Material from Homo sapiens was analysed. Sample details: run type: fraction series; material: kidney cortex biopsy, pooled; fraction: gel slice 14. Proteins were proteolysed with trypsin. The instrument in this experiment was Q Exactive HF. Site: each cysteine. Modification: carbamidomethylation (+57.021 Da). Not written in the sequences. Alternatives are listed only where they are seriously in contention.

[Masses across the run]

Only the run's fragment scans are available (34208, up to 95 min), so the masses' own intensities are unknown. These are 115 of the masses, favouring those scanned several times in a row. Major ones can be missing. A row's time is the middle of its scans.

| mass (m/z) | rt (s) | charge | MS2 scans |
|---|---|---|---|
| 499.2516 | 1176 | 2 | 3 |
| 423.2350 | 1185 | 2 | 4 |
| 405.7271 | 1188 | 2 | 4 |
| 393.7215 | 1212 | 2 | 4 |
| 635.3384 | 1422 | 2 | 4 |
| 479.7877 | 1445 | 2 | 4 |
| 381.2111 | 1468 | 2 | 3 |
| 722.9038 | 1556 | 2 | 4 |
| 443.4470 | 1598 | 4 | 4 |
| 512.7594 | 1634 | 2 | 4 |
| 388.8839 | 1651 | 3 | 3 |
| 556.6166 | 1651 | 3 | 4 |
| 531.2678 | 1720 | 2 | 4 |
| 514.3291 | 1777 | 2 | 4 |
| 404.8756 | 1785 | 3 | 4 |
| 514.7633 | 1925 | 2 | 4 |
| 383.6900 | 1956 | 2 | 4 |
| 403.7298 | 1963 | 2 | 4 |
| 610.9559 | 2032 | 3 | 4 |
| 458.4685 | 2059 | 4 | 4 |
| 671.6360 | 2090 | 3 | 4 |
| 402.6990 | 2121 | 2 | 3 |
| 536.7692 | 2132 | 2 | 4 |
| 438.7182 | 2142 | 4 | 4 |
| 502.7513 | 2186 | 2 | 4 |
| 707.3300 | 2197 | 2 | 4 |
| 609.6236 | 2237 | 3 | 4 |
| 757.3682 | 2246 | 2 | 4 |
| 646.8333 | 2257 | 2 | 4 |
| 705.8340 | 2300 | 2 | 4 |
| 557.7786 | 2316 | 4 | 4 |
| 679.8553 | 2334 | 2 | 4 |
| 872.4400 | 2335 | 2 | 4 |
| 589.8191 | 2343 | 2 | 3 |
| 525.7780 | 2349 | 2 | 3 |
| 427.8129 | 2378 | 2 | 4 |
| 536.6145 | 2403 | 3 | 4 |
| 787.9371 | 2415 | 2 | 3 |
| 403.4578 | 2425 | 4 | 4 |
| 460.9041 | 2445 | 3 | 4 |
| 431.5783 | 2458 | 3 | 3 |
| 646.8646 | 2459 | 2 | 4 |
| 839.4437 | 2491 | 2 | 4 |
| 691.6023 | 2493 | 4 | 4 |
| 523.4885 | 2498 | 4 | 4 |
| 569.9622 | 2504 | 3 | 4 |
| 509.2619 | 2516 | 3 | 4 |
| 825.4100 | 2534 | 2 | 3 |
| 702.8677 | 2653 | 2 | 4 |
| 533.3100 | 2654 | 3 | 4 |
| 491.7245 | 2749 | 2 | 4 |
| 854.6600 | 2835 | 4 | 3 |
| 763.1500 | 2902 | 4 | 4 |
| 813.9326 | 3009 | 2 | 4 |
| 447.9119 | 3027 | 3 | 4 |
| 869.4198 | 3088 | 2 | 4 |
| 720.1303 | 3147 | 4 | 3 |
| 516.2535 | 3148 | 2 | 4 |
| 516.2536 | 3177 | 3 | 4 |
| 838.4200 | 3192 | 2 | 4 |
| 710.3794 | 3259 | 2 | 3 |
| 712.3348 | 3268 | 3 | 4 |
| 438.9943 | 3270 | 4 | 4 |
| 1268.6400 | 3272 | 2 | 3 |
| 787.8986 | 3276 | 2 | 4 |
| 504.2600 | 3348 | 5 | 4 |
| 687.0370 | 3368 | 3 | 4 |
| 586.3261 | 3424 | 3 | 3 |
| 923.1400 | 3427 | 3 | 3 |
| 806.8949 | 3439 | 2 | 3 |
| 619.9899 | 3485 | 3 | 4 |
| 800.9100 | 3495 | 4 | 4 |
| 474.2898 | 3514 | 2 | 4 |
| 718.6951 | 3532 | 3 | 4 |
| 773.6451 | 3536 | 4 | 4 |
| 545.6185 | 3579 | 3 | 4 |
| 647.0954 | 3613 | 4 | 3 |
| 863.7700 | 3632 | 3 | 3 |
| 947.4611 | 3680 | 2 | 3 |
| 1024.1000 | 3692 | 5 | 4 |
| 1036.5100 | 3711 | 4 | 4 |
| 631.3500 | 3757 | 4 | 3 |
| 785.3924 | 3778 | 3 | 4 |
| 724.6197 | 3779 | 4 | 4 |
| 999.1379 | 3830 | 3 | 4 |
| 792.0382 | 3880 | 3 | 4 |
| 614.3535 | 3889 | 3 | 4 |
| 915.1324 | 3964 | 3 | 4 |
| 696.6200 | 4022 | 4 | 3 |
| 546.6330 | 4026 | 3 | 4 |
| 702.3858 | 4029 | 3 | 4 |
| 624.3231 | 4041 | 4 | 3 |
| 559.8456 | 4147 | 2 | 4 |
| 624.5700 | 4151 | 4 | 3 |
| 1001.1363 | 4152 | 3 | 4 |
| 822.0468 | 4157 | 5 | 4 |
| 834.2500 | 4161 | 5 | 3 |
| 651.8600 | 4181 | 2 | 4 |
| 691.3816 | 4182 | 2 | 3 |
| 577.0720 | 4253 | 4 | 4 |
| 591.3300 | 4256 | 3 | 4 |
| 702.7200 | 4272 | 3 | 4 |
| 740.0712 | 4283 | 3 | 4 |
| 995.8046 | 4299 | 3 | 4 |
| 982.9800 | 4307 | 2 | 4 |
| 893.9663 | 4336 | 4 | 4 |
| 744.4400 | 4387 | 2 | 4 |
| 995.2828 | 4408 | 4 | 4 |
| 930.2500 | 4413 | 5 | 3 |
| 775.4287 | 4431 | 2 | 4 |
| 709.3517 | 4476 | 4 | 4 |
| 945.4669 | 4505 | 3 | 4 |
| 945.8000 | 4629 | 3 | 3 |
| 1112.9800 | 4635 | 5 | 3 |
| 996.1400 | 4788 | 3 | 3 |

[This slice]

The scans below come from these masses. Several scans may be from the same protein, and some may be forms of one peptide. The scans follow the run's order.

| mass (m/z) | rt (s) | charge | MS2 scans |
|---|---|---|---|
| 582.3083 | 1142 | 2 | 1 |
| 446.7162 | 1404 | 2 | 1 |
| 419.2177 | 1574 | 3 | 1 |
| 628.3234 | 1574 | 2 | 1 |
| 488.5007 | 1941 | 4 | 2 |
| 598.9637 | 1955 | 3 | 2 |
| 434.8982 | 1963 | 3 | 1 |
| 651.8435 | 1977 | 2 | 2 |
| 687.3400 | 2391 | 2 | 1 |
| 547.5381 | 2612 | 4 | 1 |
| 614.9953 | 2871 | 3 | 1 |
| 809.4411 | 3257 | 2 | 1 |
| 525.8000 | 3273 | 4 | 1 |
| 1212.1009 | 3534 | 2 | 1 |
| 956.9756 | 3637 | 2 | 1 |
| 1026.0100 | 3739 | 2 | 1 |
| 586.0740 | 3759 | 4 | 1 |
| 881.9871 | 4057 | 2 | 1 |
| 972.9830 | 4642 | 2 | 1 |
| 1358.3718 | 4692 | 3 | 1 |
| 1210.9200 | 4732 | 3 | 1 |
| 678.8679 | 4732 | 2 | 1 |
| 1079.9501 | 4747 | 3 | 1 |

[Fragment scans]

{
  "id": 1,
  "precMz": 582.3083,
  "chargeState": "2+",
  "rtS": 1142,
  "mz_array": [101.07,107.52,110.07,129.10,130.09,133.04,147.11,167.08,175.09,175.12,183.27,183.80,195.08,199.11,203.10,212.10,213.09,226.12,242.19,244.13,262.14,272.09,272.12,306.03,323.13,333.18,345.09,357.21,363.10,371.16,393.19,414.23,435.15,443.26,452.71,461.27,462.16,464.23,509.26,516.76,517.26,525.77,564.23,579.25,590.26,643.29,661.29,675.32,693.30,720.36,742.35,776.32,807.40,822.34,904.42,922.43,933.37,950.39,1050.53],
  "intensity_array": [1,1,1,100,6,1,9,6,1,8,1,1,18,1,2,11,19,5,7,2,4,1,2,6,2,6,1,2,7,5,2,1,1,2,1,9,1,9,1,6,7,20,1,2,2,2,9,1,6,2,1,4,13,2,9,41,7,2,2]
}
Assignment: IKDSCVKADK
Match probability: 0.99
Next best: none in contention
Peak labels:
129.10: y(1)-H2O
130.09: y(1)-NH3
133.04: imm C(cam)
147.11: y(1)
242.19: b(2)
244.13: y(2)-H2O
262.14: y(2)
333.18: y(3)
345.09: DSC-H2O internal
357.21: b(3)
363.10: DSC internal
414.23: VKAD internal
443.26: y(4)-H2O
452.71: y(8)-H2O²⁺
461.27: y(4)
509.26: b(9)²⁺
516.76: y(9)-H2O²⁺
517.26: y(9)-NH3²⁺
525.77: y(9)²⁺
720.36: y(6)
807.40: y(7)
904.42: y(8)-H2O
922.43: y(8)
1050.53: y(9)

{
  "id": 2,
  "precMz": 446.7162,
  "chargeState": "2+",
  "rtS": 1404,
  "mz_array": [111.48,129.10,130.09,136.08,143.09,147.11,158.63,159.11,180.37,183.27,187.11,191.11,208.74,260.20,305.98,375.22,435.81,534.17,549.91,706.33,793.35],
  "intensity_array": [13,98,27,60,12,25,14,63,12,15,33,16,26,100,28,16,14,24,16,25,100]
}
Assignment: VSSDEDLK
Match probability: 0.99
Next best: none in contention
Peak labels:
129.10: y(1)-H2O
130.09: y(1)-NH3
147.11: y(1)
159.11: a(2)
187.11: b(2)
260.20: y(2)
375.22: y(3)
706.33: y(6)
793.35: y(7)

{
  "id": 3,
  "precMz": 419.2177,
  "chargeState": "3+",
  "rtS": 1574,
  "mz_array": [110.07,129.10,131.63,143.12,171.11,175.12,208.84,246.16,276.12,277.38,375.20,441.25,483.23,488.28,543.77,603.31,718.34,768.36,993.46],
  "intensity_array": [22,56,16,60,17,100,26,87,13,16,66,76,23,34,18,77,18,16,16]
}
Assignment: AVRNPDDLEAR
Match probability: 0.99
Next best: none in contention
Peak labels:
143.12: a(2)
171.11: b(2)
175.12: y(1)
246.16: y(2)
375.20: y(3)
441.25: b(4)
483.23: RNPD internal
488.28: y(4)
603.31: y(5)
718.34: y(6)
768.36: b(7)
993.46: b(9)-NH3

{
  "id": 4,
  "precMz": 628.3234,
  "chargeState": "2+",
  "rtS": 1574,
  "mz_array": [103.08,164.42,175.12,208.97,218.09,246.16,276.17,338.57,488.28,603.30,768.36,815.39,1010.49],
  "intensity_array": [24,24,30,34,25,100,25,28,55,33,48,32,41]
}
The same neutral mass as scan 3, at another charge and at about the same time. Recurring here: that scan's b(7), y(1), y(2), y(4) and y(5).
Assignment: AVRNPDDLEAR
Match probability: 0.99
Next best: none in contention
Peak labels:
175.12: y(1)
246.16: y(2)
488.28: y(4)
603.30: y(5)
768.36: b(7)
815.39: y(7)
1010.49: b(9)

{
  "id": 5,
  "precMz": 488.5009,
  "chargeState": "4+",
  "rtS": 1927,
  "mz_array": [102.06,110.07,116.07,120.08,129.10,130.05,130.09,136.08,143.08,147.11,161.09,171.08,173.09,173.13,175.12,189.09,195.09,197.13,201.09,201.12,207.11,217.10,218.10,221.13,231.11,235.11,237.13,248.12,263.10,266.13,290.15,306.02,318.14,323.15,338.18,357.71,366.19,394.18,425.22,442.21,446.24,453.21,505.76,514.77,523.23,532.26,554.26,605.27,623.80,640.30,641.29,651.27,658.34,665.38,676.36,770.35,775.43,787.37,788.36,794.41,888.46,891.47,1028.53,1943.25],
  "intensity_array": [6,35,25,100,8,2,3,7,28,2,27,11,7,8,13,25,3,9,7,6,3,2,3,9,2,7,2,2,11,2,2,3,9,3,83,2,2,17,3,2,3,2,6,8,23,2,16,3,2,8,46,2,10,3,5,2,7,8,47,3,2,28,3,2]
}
Assignment: HGAGAEISTVHPEQYAKR
Match probability: 0.99
Next best: none in contention
Peak labels:
102.06: imm E
110.07: imm H
136.08: imm Y
175.12: y(1)
195.09: b(2)
248.12: b(3)-H2O
266.13: b(3)
323.15: b(4)
338.18: TVH internal
366.19: a(5)
394.18: b(5)
425.22: STVH internal
446.24: y(7)²⁺
505.76: y(8)-H2O²⁺
514.77: y(8)²⁺
523.23: b(6)
658.34: y(11)²⁺
665.38: y(5)
794.41: y(6)
891.47: y(7)
1028.53: y(8)

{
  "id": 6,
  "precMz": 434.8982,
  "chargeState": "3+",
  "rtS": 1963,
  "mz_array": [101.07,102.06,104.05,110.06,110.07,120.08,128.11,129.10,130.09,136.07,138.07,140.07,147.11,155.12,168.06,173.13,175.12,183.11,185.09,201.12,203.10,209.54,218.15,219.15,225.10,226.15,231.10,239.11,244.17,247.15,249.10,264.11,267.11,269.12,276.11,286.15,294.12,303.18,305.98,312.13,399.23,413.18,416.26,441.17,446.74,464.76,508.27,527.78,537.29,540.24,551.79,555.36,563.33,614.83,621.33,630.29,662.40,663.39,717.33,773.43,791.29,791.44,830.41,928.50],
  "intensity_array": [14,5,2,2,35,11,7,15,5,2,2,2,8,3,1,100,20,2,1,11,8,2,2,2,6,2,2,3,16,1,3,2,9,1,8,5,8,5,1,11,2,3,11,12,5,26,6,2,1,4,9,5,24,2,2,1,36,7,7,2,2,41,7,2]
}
Assignment: TVSSHEVFLQR
Match probability: 0.99
Next best: none in contention
Peak labels:
101.07: imm Q
102.06: imm E
110.07: imm H
120.08: imm F
173.13: a(2)
175.12: y(1)
183.11: b(2)-H2O
201.12: b(2)
219.15: VF-CO internal
225.10: SH internal
239.11: HE-CO internal
247.15: VF internal
249.10: HE-H2O internal
267.11: HE internal
286.15: y(2)-NH3
294.12: SSH-H2O internal
303.18: y(2)
312.13: SSH internal
399.23: y(3)-NH3
416.26: y(3)
441.17: SSHE internal
464.76: y(7)²⁺
508.27: y(8)²⁺
551.79: y(9)²⁺
563.33: y(4)
662.40: y(5)
773.43: y(6)-H2O
791.44: y(6)
928.50: y(7)

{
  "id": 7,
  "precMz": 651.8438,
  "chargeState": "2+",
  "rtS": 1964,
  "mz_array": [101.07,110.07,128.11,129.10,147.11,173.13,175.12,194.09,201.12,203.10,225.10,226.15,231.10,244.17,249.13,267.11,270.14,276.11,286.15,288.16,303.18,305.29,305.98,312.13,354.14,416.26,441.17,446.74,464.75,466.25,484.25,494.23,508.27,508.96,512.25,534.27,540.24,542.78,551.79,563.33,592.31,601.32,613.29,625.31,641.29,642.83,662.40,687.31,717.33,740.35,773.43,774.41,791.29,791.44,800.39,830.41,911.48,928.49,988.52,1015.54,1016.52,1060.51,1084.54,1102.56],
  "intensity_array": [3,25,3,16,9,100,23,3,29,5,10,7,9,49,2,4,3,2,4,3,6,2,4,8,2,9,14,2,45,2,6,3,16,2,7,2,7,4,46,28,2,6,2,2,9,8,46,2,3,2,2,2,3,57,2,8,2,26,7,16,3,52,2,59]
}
The same neutral mass as scan 6, at another charge and at about the same time. Shared peaks include that scan's y(3), y(4), y(5), y(6), y(7), y(7)²⁺, y(8)²⁺ and y(9)²⁺.
Assignment: TVSSHEVFLQR
Match probability: 0.99
Next best: none in contention
Peak labels:
101.07: imm Q
110.07: imm H
173.13: a(2)
175.12: y(1)
201.12: b(2)
225.10: SH internal
267.11: HE internal
270.14: b(3)-H2O
286.15: y(2)-NH3
288.16: b(3)
303.18: y(2)
312.13: SSH internal
354.14: SHE internal
416.26: y(3)
441.17: SSHE internal
464.75: y(7)²⁺
484.25: a(5)
494.23: b(5)-H2O
508.27: y(8)²⁺
512.25: b(5)
542.78: y(9)-H2O²⁺
551.79: y(9)²⁺
563.33: y(4)
592.31: y(10)-H2O²⁺
601.32: y(10)²⁺
613.29: a(6)
641.29: b(6)
642.83: prec-H2O²⁺
662.40: y(5)
740.35: b(7)
773.43: y(6)-H2O
774.41: y(6)-NH3
791.44: y(6)
911.48: y(7)-NH3
928.49: y(7)
1015.54: y(8)
1084.54: y(9)-H2O
1102.56: y(9)

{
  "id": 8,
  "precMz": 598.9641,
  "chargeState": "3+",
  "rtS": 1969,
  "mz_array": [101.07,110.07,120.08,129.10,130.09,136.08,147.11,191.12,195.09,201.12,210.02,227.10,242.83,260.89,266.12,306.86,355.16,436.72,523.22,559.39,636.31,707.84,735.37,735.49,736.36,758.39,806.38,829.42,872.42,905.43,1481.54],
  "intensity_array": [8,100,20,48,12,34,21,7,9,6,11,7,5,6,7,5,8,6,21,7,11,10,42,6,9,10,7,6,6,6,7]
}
Relative to scan 5, this peptide measures about 156.10 Da lighter. Recurring here: scan 5's b(2), b(3) and b(6). Moved by the same mass, divided by the ion's charge: scan 5's y(7) to 735.37 (y(6) here), y(8) to 872.42 (y(7) here), y(8)²⁺ to 436.72 (y(7)²⁺ here).
Assignment: HGAGAEISTVHPEQYAK
Match probability: 0.99
Next best: none in contention
Peak labels:
101.07: imm Q
110.07: imm H
129.10: y(1)-H2O
130.09: y(1)-NH3
136.08: imm Y
147.11: y(1)
195.09: b(2)
201.12: y(2)-NH3
227.10: PE internal
266.12: b(3)
355.16: PEQ internal
436.72: y(7)²⁺
523.22: b(6)
636.31: b(7)
707.84: b(14)²⁺
735.37: y(6)
806.38: b(9)-H2O
829.42: y(16)²⁺
872.42: y(7)
905.43: b(10)-H2O

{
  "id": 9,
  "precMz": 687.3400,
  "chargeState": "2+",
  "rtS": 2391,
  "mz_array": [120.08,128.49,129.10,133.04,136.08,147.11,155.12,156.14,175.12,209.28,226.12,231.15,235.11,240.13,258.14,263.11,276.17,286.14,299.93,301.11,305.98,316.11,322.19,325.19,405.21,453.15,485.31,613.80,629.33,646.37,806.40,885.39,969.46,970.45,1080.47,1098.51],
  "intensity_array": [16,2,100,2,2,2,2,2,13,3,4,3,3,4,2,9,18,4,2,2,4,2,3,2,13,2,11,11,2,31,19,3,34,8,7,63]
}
Assignment: FKEYCPQVFR
Match probability: 0.99
Next best: none in contention
Peak labels:
120.08: imm F
133.04: imm C(cam)
136.08: imm Y
175.12: y(1)
226.12: PQ internal
240.13: KE-H2O internal
258.14: KE internal
276.17: b(2)
322.19: y(2)
325.19: PQV internal
405.21: b(3)
453.15: EYC internal
613.80: y(9)²⁺
646.37: y(5)
806.40: y(6)
969.46: y(7)
1080.47: y(8)-H2O
1098.51: y(8)

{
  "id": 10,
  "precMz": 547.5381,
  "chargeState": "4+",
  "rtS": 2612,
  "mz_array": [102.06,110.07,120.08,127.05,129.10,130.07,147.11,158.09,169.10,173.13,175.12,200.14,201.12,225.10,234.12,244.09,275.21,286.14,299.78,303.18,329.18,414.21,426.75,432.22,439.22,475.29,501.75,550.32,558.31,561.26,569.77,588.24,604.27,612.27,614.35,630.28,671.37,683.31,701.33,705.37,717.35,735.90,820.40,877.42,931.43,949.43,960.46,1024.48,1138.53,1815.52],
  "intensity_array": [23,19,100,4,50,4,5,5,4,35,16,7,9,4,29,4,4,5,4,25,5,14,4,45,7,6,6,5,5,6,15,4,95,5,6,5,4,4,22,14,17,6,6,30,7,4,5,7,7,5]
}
Assignment: AKESLKELSLAGNELGDEGAR
Match probability: 0.99
Next best: none in contention
Peak labels:
102.06: imm E
158.09: y(1)-NH3
175.12: y(1)
200.14: b(2)
286.14: LGD internal
303.18: y(3)
329.18: b(3)
414.21: y(4)-H2O
432.22: y(4)
550.32: b(10)²⁺
604.27: y(6)
614.35: b(12)²⁺
671.37: b(13)²⁺
717.35: y(7)
735.90: b(14)²⁺

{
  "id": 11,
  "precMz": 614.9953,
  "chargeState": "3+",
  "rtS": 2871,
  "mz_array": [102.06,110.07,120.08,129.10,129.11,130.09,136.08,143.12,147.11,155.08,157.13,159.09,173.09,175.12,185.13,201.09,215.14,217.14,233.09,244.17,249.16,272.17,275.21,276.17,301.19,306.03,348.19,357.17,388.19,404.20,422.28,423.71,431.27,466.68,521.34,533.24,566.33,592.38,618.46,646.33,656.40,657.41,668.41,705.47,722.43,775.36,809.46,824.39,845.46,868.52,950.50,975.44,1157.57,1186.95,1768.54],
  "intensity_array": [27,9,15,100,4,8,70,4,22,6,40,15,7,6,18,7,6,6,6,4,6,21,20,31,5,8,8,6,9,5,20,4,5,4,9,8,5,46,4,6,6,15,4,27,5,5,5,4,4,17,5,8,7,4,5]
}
Assignment: M[+15.9949]KQELEAEYLAVFKK
Match probability: 0.99
Next best: none in contention
Peak labels:
102.06: imm E
120.08: imm F
129.10: y(1)-H2O
130.09: y(1)-NH3
136.08: imm Y
147.11: y(1)
157.13: LA-CO internal
173.09: EA-CO internal
185.13: LA internal
201.09: EA internal
275.21: y(2)
276.17: FK internal
348.19: YLA internal
388.19: b(6)²⁺
404.20: b(3)
422.28: y(3)
423.71: b(7)²⁺
431.27: LAVF internal
521.34: y(4)
533.24: b(4)
592.38: y(5)
646.33: b(5)
705.47: y(6)
775.36: b(6)
868.52: y(7)
975.44: b(8)

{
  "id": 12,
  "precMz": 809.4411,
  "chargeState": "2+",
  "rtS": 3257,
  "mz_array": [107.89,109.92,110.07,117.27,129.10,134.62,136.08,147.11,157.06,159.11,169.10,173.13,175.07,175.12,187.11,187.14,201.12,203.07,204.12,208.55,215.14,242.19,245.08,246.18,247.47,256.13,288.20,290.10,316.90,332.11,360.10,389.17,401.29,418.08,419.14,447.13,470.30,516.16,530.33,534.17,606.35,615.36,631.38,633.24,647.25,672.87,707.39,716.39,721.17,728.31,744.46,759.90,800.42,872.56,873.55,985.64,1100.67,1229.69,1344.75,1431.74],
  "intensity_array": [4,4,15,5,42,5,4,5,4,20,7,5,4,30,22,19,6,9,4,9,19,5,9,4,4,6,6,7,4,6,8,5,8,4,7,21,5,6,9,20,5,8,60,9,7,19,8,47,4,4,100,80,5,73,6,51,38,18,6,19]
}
Compared with scan 2, the neutral mass is about 725.45 Da heavier. The peaks in common include scan 2's b(2). Shifted by that mass: that scan's y(1) to 872.56 (y(7) here), y(2) to 985.64 (y(8) here), y(3) to 1100.67 (y(9) here).
Assignment: VSSDEDLKLTELLR
Match probability: 0.99
Next best: none in contention
Peak labels:
157.06: SS-H2O internal
159.11: a(2)
169.10: b(2)-H2O
175.07: SS internal
175.12: y(1)
187.11: b(2)
187.14: LT-CO internal
203.07: SD internal
215.14: LT internal
242.19: LK internal
245.08: DE internal
256.13: b(3)-H2O
288.20: y(2)
290.10: SSD internal
332.11: SDE internal
360.10: DED internal
389.17: b(4)
401.29: y(3)
419.14: SSDE internal
447.13: SDED internal
470.30: DLKL internal
530.33: y(4)
606.35: y(10)-H2O²⁺
615.36: y(10)²⁺
631.38: y(5)
633.24: b(6)
672.87: y(11)²⁺
707.39: y(12)-H2O²⁺
716.39: y(12)²⁺
728.31: b(7)-H2O
744.46: y(6)
759.90: y(13)²⁺
872.56: y(7)
985.64: y(8)
1100.67: y(9)
1344.75: y(11)

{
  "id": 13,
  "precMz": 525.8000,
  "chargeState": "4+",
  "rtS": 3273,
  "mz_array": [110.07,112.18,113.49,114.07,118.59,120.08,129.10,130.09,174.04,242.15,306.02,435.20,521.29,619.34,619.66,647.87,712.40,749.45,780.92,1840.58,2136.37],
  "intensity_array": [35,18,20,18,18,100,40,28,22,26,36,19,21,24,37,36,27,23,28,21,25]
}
Assignment: none found

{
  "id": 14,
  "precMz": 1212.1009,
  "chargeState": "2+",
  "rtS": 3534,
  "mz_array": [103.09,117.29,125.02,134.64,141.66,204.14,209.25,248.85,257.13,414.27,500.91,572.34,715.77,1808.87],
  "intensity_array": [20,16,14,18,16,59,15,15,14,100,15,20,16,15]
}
Assignment: AANLYASSPHSDFLDYVSAPIGK
Match probability: 0.60
Next best: none in contention
Peak labels:
204.14: y(2)
257.13: b(3)
414.27: y(4)
572.34: y(6)

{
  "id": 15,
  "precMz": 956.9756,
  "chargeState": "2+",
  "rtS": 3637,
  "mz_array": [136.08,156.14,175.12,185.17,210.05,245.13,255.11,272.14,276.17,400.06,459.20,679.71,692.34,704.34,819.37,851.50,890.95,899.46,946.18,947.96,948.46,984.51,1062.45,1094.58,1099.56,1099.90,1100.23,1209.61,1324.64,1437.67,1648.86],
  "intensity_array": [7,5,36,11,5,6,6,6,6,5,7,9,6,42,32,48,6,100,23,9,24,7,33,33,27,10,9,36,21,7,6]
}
Assignment: DRFGIDDQDYLVSLTR
Match probability: 0.99
Next best: none in contention
Peak labels:
136.08: imm Y
175.12: y(1)
255.11: b(2)-NH3
272.14: b(2)
276.17: y(2)
459.20: b(4)-NH3
704.34: b(6)
819.37: b(7)
851.50: y(7)
890.95: y(15)-NH3²⁺
899.46: y(15)²⁺
947.96: prec-H2O²⁺
948.46: prec-NH3²⁺
1062.45: b(9)
1094.58: y(9)
1209.61: y(10)
1324.64: y(11)
1437.67: b(12)

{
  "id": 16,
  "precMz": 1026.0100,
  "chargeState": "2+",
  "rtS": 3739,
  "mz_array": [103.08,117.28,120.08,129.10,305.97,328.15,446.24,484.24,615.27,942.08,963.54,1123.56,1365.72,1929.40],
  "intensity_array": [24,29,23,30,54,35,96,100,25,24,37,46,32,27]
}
Assignment: [+42.0106]-LGDVGMAELCPGLLHPSSR
Match probability: 0.40
Next best: none in contention
Peak labels:
328.15: b(3)
446.24: y(4)
484.24: b(5)
615.27: b(6)
963.54: y(9)
1123.56: y(10)
1365.72: y(12)

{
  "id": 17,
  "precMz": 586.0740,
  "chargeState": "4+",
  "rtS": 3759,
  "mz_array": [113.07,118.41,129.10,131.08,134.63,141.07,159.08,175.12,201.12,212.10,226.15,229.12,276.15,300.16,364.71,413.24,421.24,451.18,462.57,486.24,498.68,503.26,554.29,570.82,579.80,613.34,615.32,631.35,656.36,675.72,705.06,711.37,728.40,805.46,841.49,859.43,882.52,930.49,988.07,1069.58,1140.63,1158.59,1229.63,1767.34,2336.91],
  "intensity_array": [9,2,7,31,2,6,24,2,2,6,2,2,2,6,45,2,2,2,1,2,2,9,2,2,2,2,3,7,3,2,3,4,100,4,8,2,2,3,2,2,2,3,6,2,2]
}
Assignment: KPGVPLM[+15.9949]FIIQNTMVLDKPSP
Match probability: 0.70
Next best: none in contention
Peak labels:
226.15: b(2)
300.16: y(3)
615.32: y(11)²⁺
656.36: y(6)
728.40: b(13)²⁺
1229.63: y(11)

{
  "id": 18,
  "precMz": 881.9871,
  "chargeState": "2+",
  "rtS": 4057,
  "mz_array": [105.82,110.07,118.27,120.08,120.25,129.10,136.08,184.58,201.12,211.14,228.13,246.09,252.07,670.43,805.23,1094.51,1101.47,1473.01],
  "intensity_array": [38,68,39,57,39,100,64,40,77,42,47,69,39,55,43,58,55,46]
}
Assignment: unknown

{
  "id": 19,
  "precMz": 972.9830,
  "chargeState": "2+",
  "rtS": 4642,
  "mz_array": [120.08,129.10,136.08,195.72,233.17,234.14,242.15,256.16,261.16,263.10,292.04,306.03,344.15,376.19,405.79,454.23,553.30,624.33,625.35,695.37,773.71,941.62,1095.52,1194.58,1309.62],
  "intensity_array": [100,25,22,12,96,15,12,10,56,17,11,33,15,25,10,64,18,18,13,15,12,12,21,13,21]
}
Assignment: FLFDLDVDDGLAAVGYSK
Match probability: 0.99
Next best: none in contention
Peak labels:
120.08: imm F
129.10: y(1)-H2O
136.08: imm Y
233.17: a(2)
234.14: y(2)
242.15: GLA internal
256.16: LAA internal
261.16: b(2)
263.10: FD internal
344.15: DLD internal
376.19: LFD internal
454.23: y(4)
553.30: y(5)
624.33: y(6)
695.37: y(7)
1095.52: y(11)
1194.58: y(12)
1309.62: y(13)

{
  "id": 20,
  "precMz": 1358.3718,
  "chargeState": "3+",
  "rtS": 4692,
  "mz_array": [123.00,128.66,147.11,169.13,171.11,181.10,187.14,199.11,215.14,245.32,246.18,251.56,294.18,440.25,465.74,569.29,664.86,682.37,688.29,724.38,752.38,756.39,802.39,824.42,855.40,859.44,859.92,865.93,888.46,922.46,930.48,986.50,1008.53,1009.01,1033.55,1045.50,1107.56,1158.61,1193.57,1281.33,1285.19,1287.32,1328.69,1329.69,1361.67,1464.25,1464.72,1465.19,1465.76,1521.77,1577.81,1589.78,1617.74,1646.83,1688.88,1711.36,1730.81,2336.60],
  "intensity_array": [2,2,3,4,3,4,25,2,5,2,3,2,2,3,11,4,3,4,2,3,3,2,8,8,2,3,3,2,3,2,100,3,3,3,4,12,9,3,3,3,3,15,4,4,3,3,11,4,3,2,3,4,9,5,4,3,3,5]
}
Assignment: TLPTLQELHLSDNLLGDAGLQLLCEGLLDPQCRLEK
Match probability: 0.90
Next best: none in contention
Peak labels:
147.11: y(1)
171.11: LG internal
181.10: PT-H2O internal
187.14: a(2)
199.11: PT internal
215.14: b(2)
294.18: b(3)-H2O
440.25: PTLQ internal
465.74: y(7)²⁺
569.29: PTLQE internal
664.86: y(11)²⁺
865.93: y(14)²⁺
922.46: y(15)²⁺
930.48: y(7)
986.50: y(16)²⁺
1033.55: b(9)
1045.50: y(8)
1158.61: y(9)
1328.69: y(11)
1329.69: y(11)+i
1464.25: y(26)²⁺
1617.74: y(13)

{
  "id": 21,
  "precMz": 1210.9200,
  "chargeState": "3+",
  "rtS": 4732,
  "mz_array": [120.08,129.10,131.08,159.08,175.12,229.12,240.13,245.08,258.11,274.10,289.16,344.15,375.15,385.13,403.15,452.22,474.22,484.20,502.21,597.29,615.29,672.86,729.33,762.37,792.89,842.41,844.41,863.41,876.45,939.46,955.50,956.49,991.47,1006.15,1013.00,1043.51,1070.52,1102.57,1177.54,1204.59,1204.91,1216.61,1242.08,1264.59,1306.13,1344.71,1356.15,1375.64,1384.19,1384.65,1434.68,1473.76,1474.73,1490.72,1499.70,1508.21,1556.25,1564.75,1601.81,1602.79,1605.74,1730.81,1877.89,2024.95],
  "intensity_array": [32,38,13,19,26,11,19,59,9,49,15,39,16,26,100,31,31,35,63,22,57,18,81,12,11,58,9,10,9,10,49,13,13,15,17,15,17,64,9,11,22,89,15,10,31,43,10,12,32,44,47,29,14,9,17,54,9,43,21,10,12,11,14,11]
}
Assignment: SADEVLFTGVKEVDDFFEQEKNFLINYYNR with an M+1 precursor
Match probability: 0.99
Next best: none in contention
Peak labels:
120.08: imm F
131.08: a(2)
159.08: b(2)
175.12: y(1)
229.12: EV internal
245.08: DE internal
258.11: EQ internal
274.10: b(3)
289.16: y(2)
344.15: DEV internal
375.15: a(4)
385.13: b(4)-H2O
403.15: b(4)
452.22: y(3)
474.22: a(5)
484.20: b(5)-H2O
502.21: b(5)
597.29: b(6)-H2O
615.29: b(6)
672.86: y(10)²⁺
729.33: y(5)
762.37: b(7)
792.89: y(12)-NH3²⁺
842.41: y(6)
863.41: b(8)
939.46: y(14)²⁺
955.50: y(7)
1013.00: y(15)²⁺
1070.52: y(16)²⁺
1102.57: y(8)
1177.54: y(18)²⁺
1204.59: prec-H2O³⁺
1204.91: prec-NH3³⁺
1216.61: y(9)
1242.08: y(19)²⁺
1264.59: b(22)²⁺
1306.13: y(20)²⁺
1344.71: y(10)
1375.64: y(22)-NH3²⁺
1384.19: y(22)²⁺
1434.68: y(23)²⁺
1473.76: y(11)
1490.72: b(14)
1499.70: b(26)-NH3²⁺
1508.21: b(26)²⁺
1556.25: y(25)-NH3²⁺
1564.75: y(25)²⁺
1601.81: y(12)
1605.74: b(15)
1877.89: y(14)

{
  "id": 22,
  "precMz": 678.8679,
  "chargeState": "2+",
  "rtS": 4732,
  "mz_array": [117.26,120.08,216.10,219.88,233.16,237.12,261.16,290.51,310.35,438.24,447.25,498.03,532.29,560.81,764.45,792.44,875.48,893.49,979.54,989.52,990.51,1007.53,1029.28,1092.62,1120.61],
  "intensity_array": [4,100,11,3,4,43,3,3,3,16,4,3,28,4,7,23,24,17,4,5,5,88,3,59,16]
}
Assignment: RFLDFITNIFA
Match probability: 0.99
Next best: none in contention
Peak labels:
120.08: imm F
216.10: TN internal
233.16: FL-CO internal
237.12: y(2)
261.16: FL internal
438.24: b(7)-H2O²⁺
447.25: b(7)²⁺
532.29: b(4)
560.81: b(9)²⁺
764.45: a(6)
792.44: b(6)
875.48: b(7)-H2O
893.49: b(7)
979.54: a(8)
989.52: b(8)-H2O
990.51: b(8)-NH3
1007.53: b(8)
1092.62: a(9)
1120.61: b(9)

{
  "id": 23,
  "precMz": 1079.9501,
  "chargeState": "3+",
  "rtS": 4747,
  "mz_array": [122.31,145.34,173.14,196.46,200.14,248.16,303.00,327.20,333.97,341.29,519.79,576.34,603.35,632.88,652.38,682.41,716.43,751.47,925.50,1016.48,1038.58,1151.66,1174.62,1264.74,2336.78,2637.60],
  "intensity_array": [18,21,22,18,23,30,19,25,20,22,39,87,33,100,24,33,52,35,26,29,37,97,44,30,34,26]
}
Assignment: LLTADPKVEAILVNIFGGIVNCAIIANGITK
Match probability: 0.90
Next best: none in contention
Peak labels:
248.16: y(2)
327.20: LVN internal
519.79: b(10)²⁺
576.34: b(11)²⁺
603.35: y(6)
632.88: b(12)²⁺
682.41: b(13)²⁺
716.43: y(7)
1038.58: b(10)
1151.66: b(11)
1174.62: y(11)
1264.74: b(12)

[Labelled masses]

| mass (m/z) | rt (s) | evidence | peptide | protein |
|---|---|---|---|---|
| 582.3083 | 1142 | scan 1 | IKDSCVKADK | SNX5 |
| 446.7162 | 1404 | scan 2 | VSSDEDLK | SNX5 |
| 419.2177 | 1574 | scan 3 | AVRNPDDLEAR | ADHFE1 |
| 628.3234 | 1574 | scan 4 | AVRNPDDLEAR | ADHFE1 |
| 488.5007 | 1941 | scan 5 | HGAGAEISTVHPEQYAKR | PIP4K2C |
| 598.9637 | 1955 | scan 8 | HGAGAEISTVHPEQYAK | PIP4K2C |
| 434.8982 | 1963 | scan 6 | TVSSHEVFLQR | SNX5 |
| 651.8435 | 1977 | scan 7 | TVSSHEVFLQR | SNX5 |
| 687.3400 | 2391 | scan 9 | FKEYCPQVFR | PIP4K2C |
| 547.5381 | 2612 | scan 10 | AKESLKELSLAGNELGDEGAR | RNH1 |
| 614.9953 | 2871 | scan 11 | M[+15.9949]KQELEAEYLAVFKK | SNX5 |
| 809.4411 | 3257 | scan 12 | VSSDEDLKLTELLR | SNX5 |
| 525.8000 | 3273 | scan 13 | unassigned | - |
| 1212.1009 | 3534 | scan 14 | AANLYASSPHSDFLDYVSAPIGK (uncertain) | ADHFE1, if the peptide is right |
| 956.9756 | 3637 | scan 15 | DRFGIDDQDYLVSLTR | PIP4K2C |
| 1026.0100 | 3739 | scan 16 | [+42.0106]-LGDVGMAELCPGLLHPSSR (only a guess) | RNH1, if the peptide is right |
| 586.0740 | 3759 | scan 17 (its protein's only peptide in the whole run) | KPGVPLM[+15.9949]FIIQNTMVLDKPSP (uncertain) | UTP23, if the peptide is right (rests on one peptide) |
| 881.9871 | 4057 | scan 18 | unassigned | - |
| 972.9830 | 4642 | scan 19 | FLFDLDVDDGLAAVGYSK | ADHFE1 |
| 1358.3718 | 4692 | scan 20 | TLPTLQELHLSDNLLGDAGLQLLCEGLLDPQCRLEK | RNH1 |
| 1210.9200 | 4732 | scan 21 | SADEVLFTGVKEVDDFFEQEKNFLINYYNR with an M+1 precursor | SNX5 |
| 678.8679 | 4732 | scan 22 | RFLDFITNIFA | PIP4K2C |
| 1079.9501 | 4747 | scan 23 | LLTADPKVEAILVNIFGGIVNCAIIANGITK | SUCLG2 |

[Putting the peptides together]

- Scans 1, 2, 6, 7, 11, 12 and 21: 6 peptides of Sorting nexin-5 (SNX5, Q9Y5X3). These scans cover residues 124-149, 193-232 and 283-296 of its 404 residues.
- Scans 3, 4 and 19: 2 peptides of Hydroxyacid-oxoacid transhydrogenase, mitochondrial (ADHFE1, Q8IWW8). These scans cover residues 297-307 and 410-427 of its 467 residues. Scan 14 may belong here too.
- Scans 5, 8, 9, 15 and 22: 5 peptides of Phosphatidylinositol 5-phosphate 4-kinase type-2 gamma (PIP4K2C, Q8TBX8). These scans cover residues 100-109, 113-128 and 394-421 of its 421 residues.
- Scans 10 and 20: 2 peptides of Ribonuclease inhibitor (RNH1, P13489). These scans cover residues 111-146 and 282-302 of its 461 residues. Scan 16 may belong here too.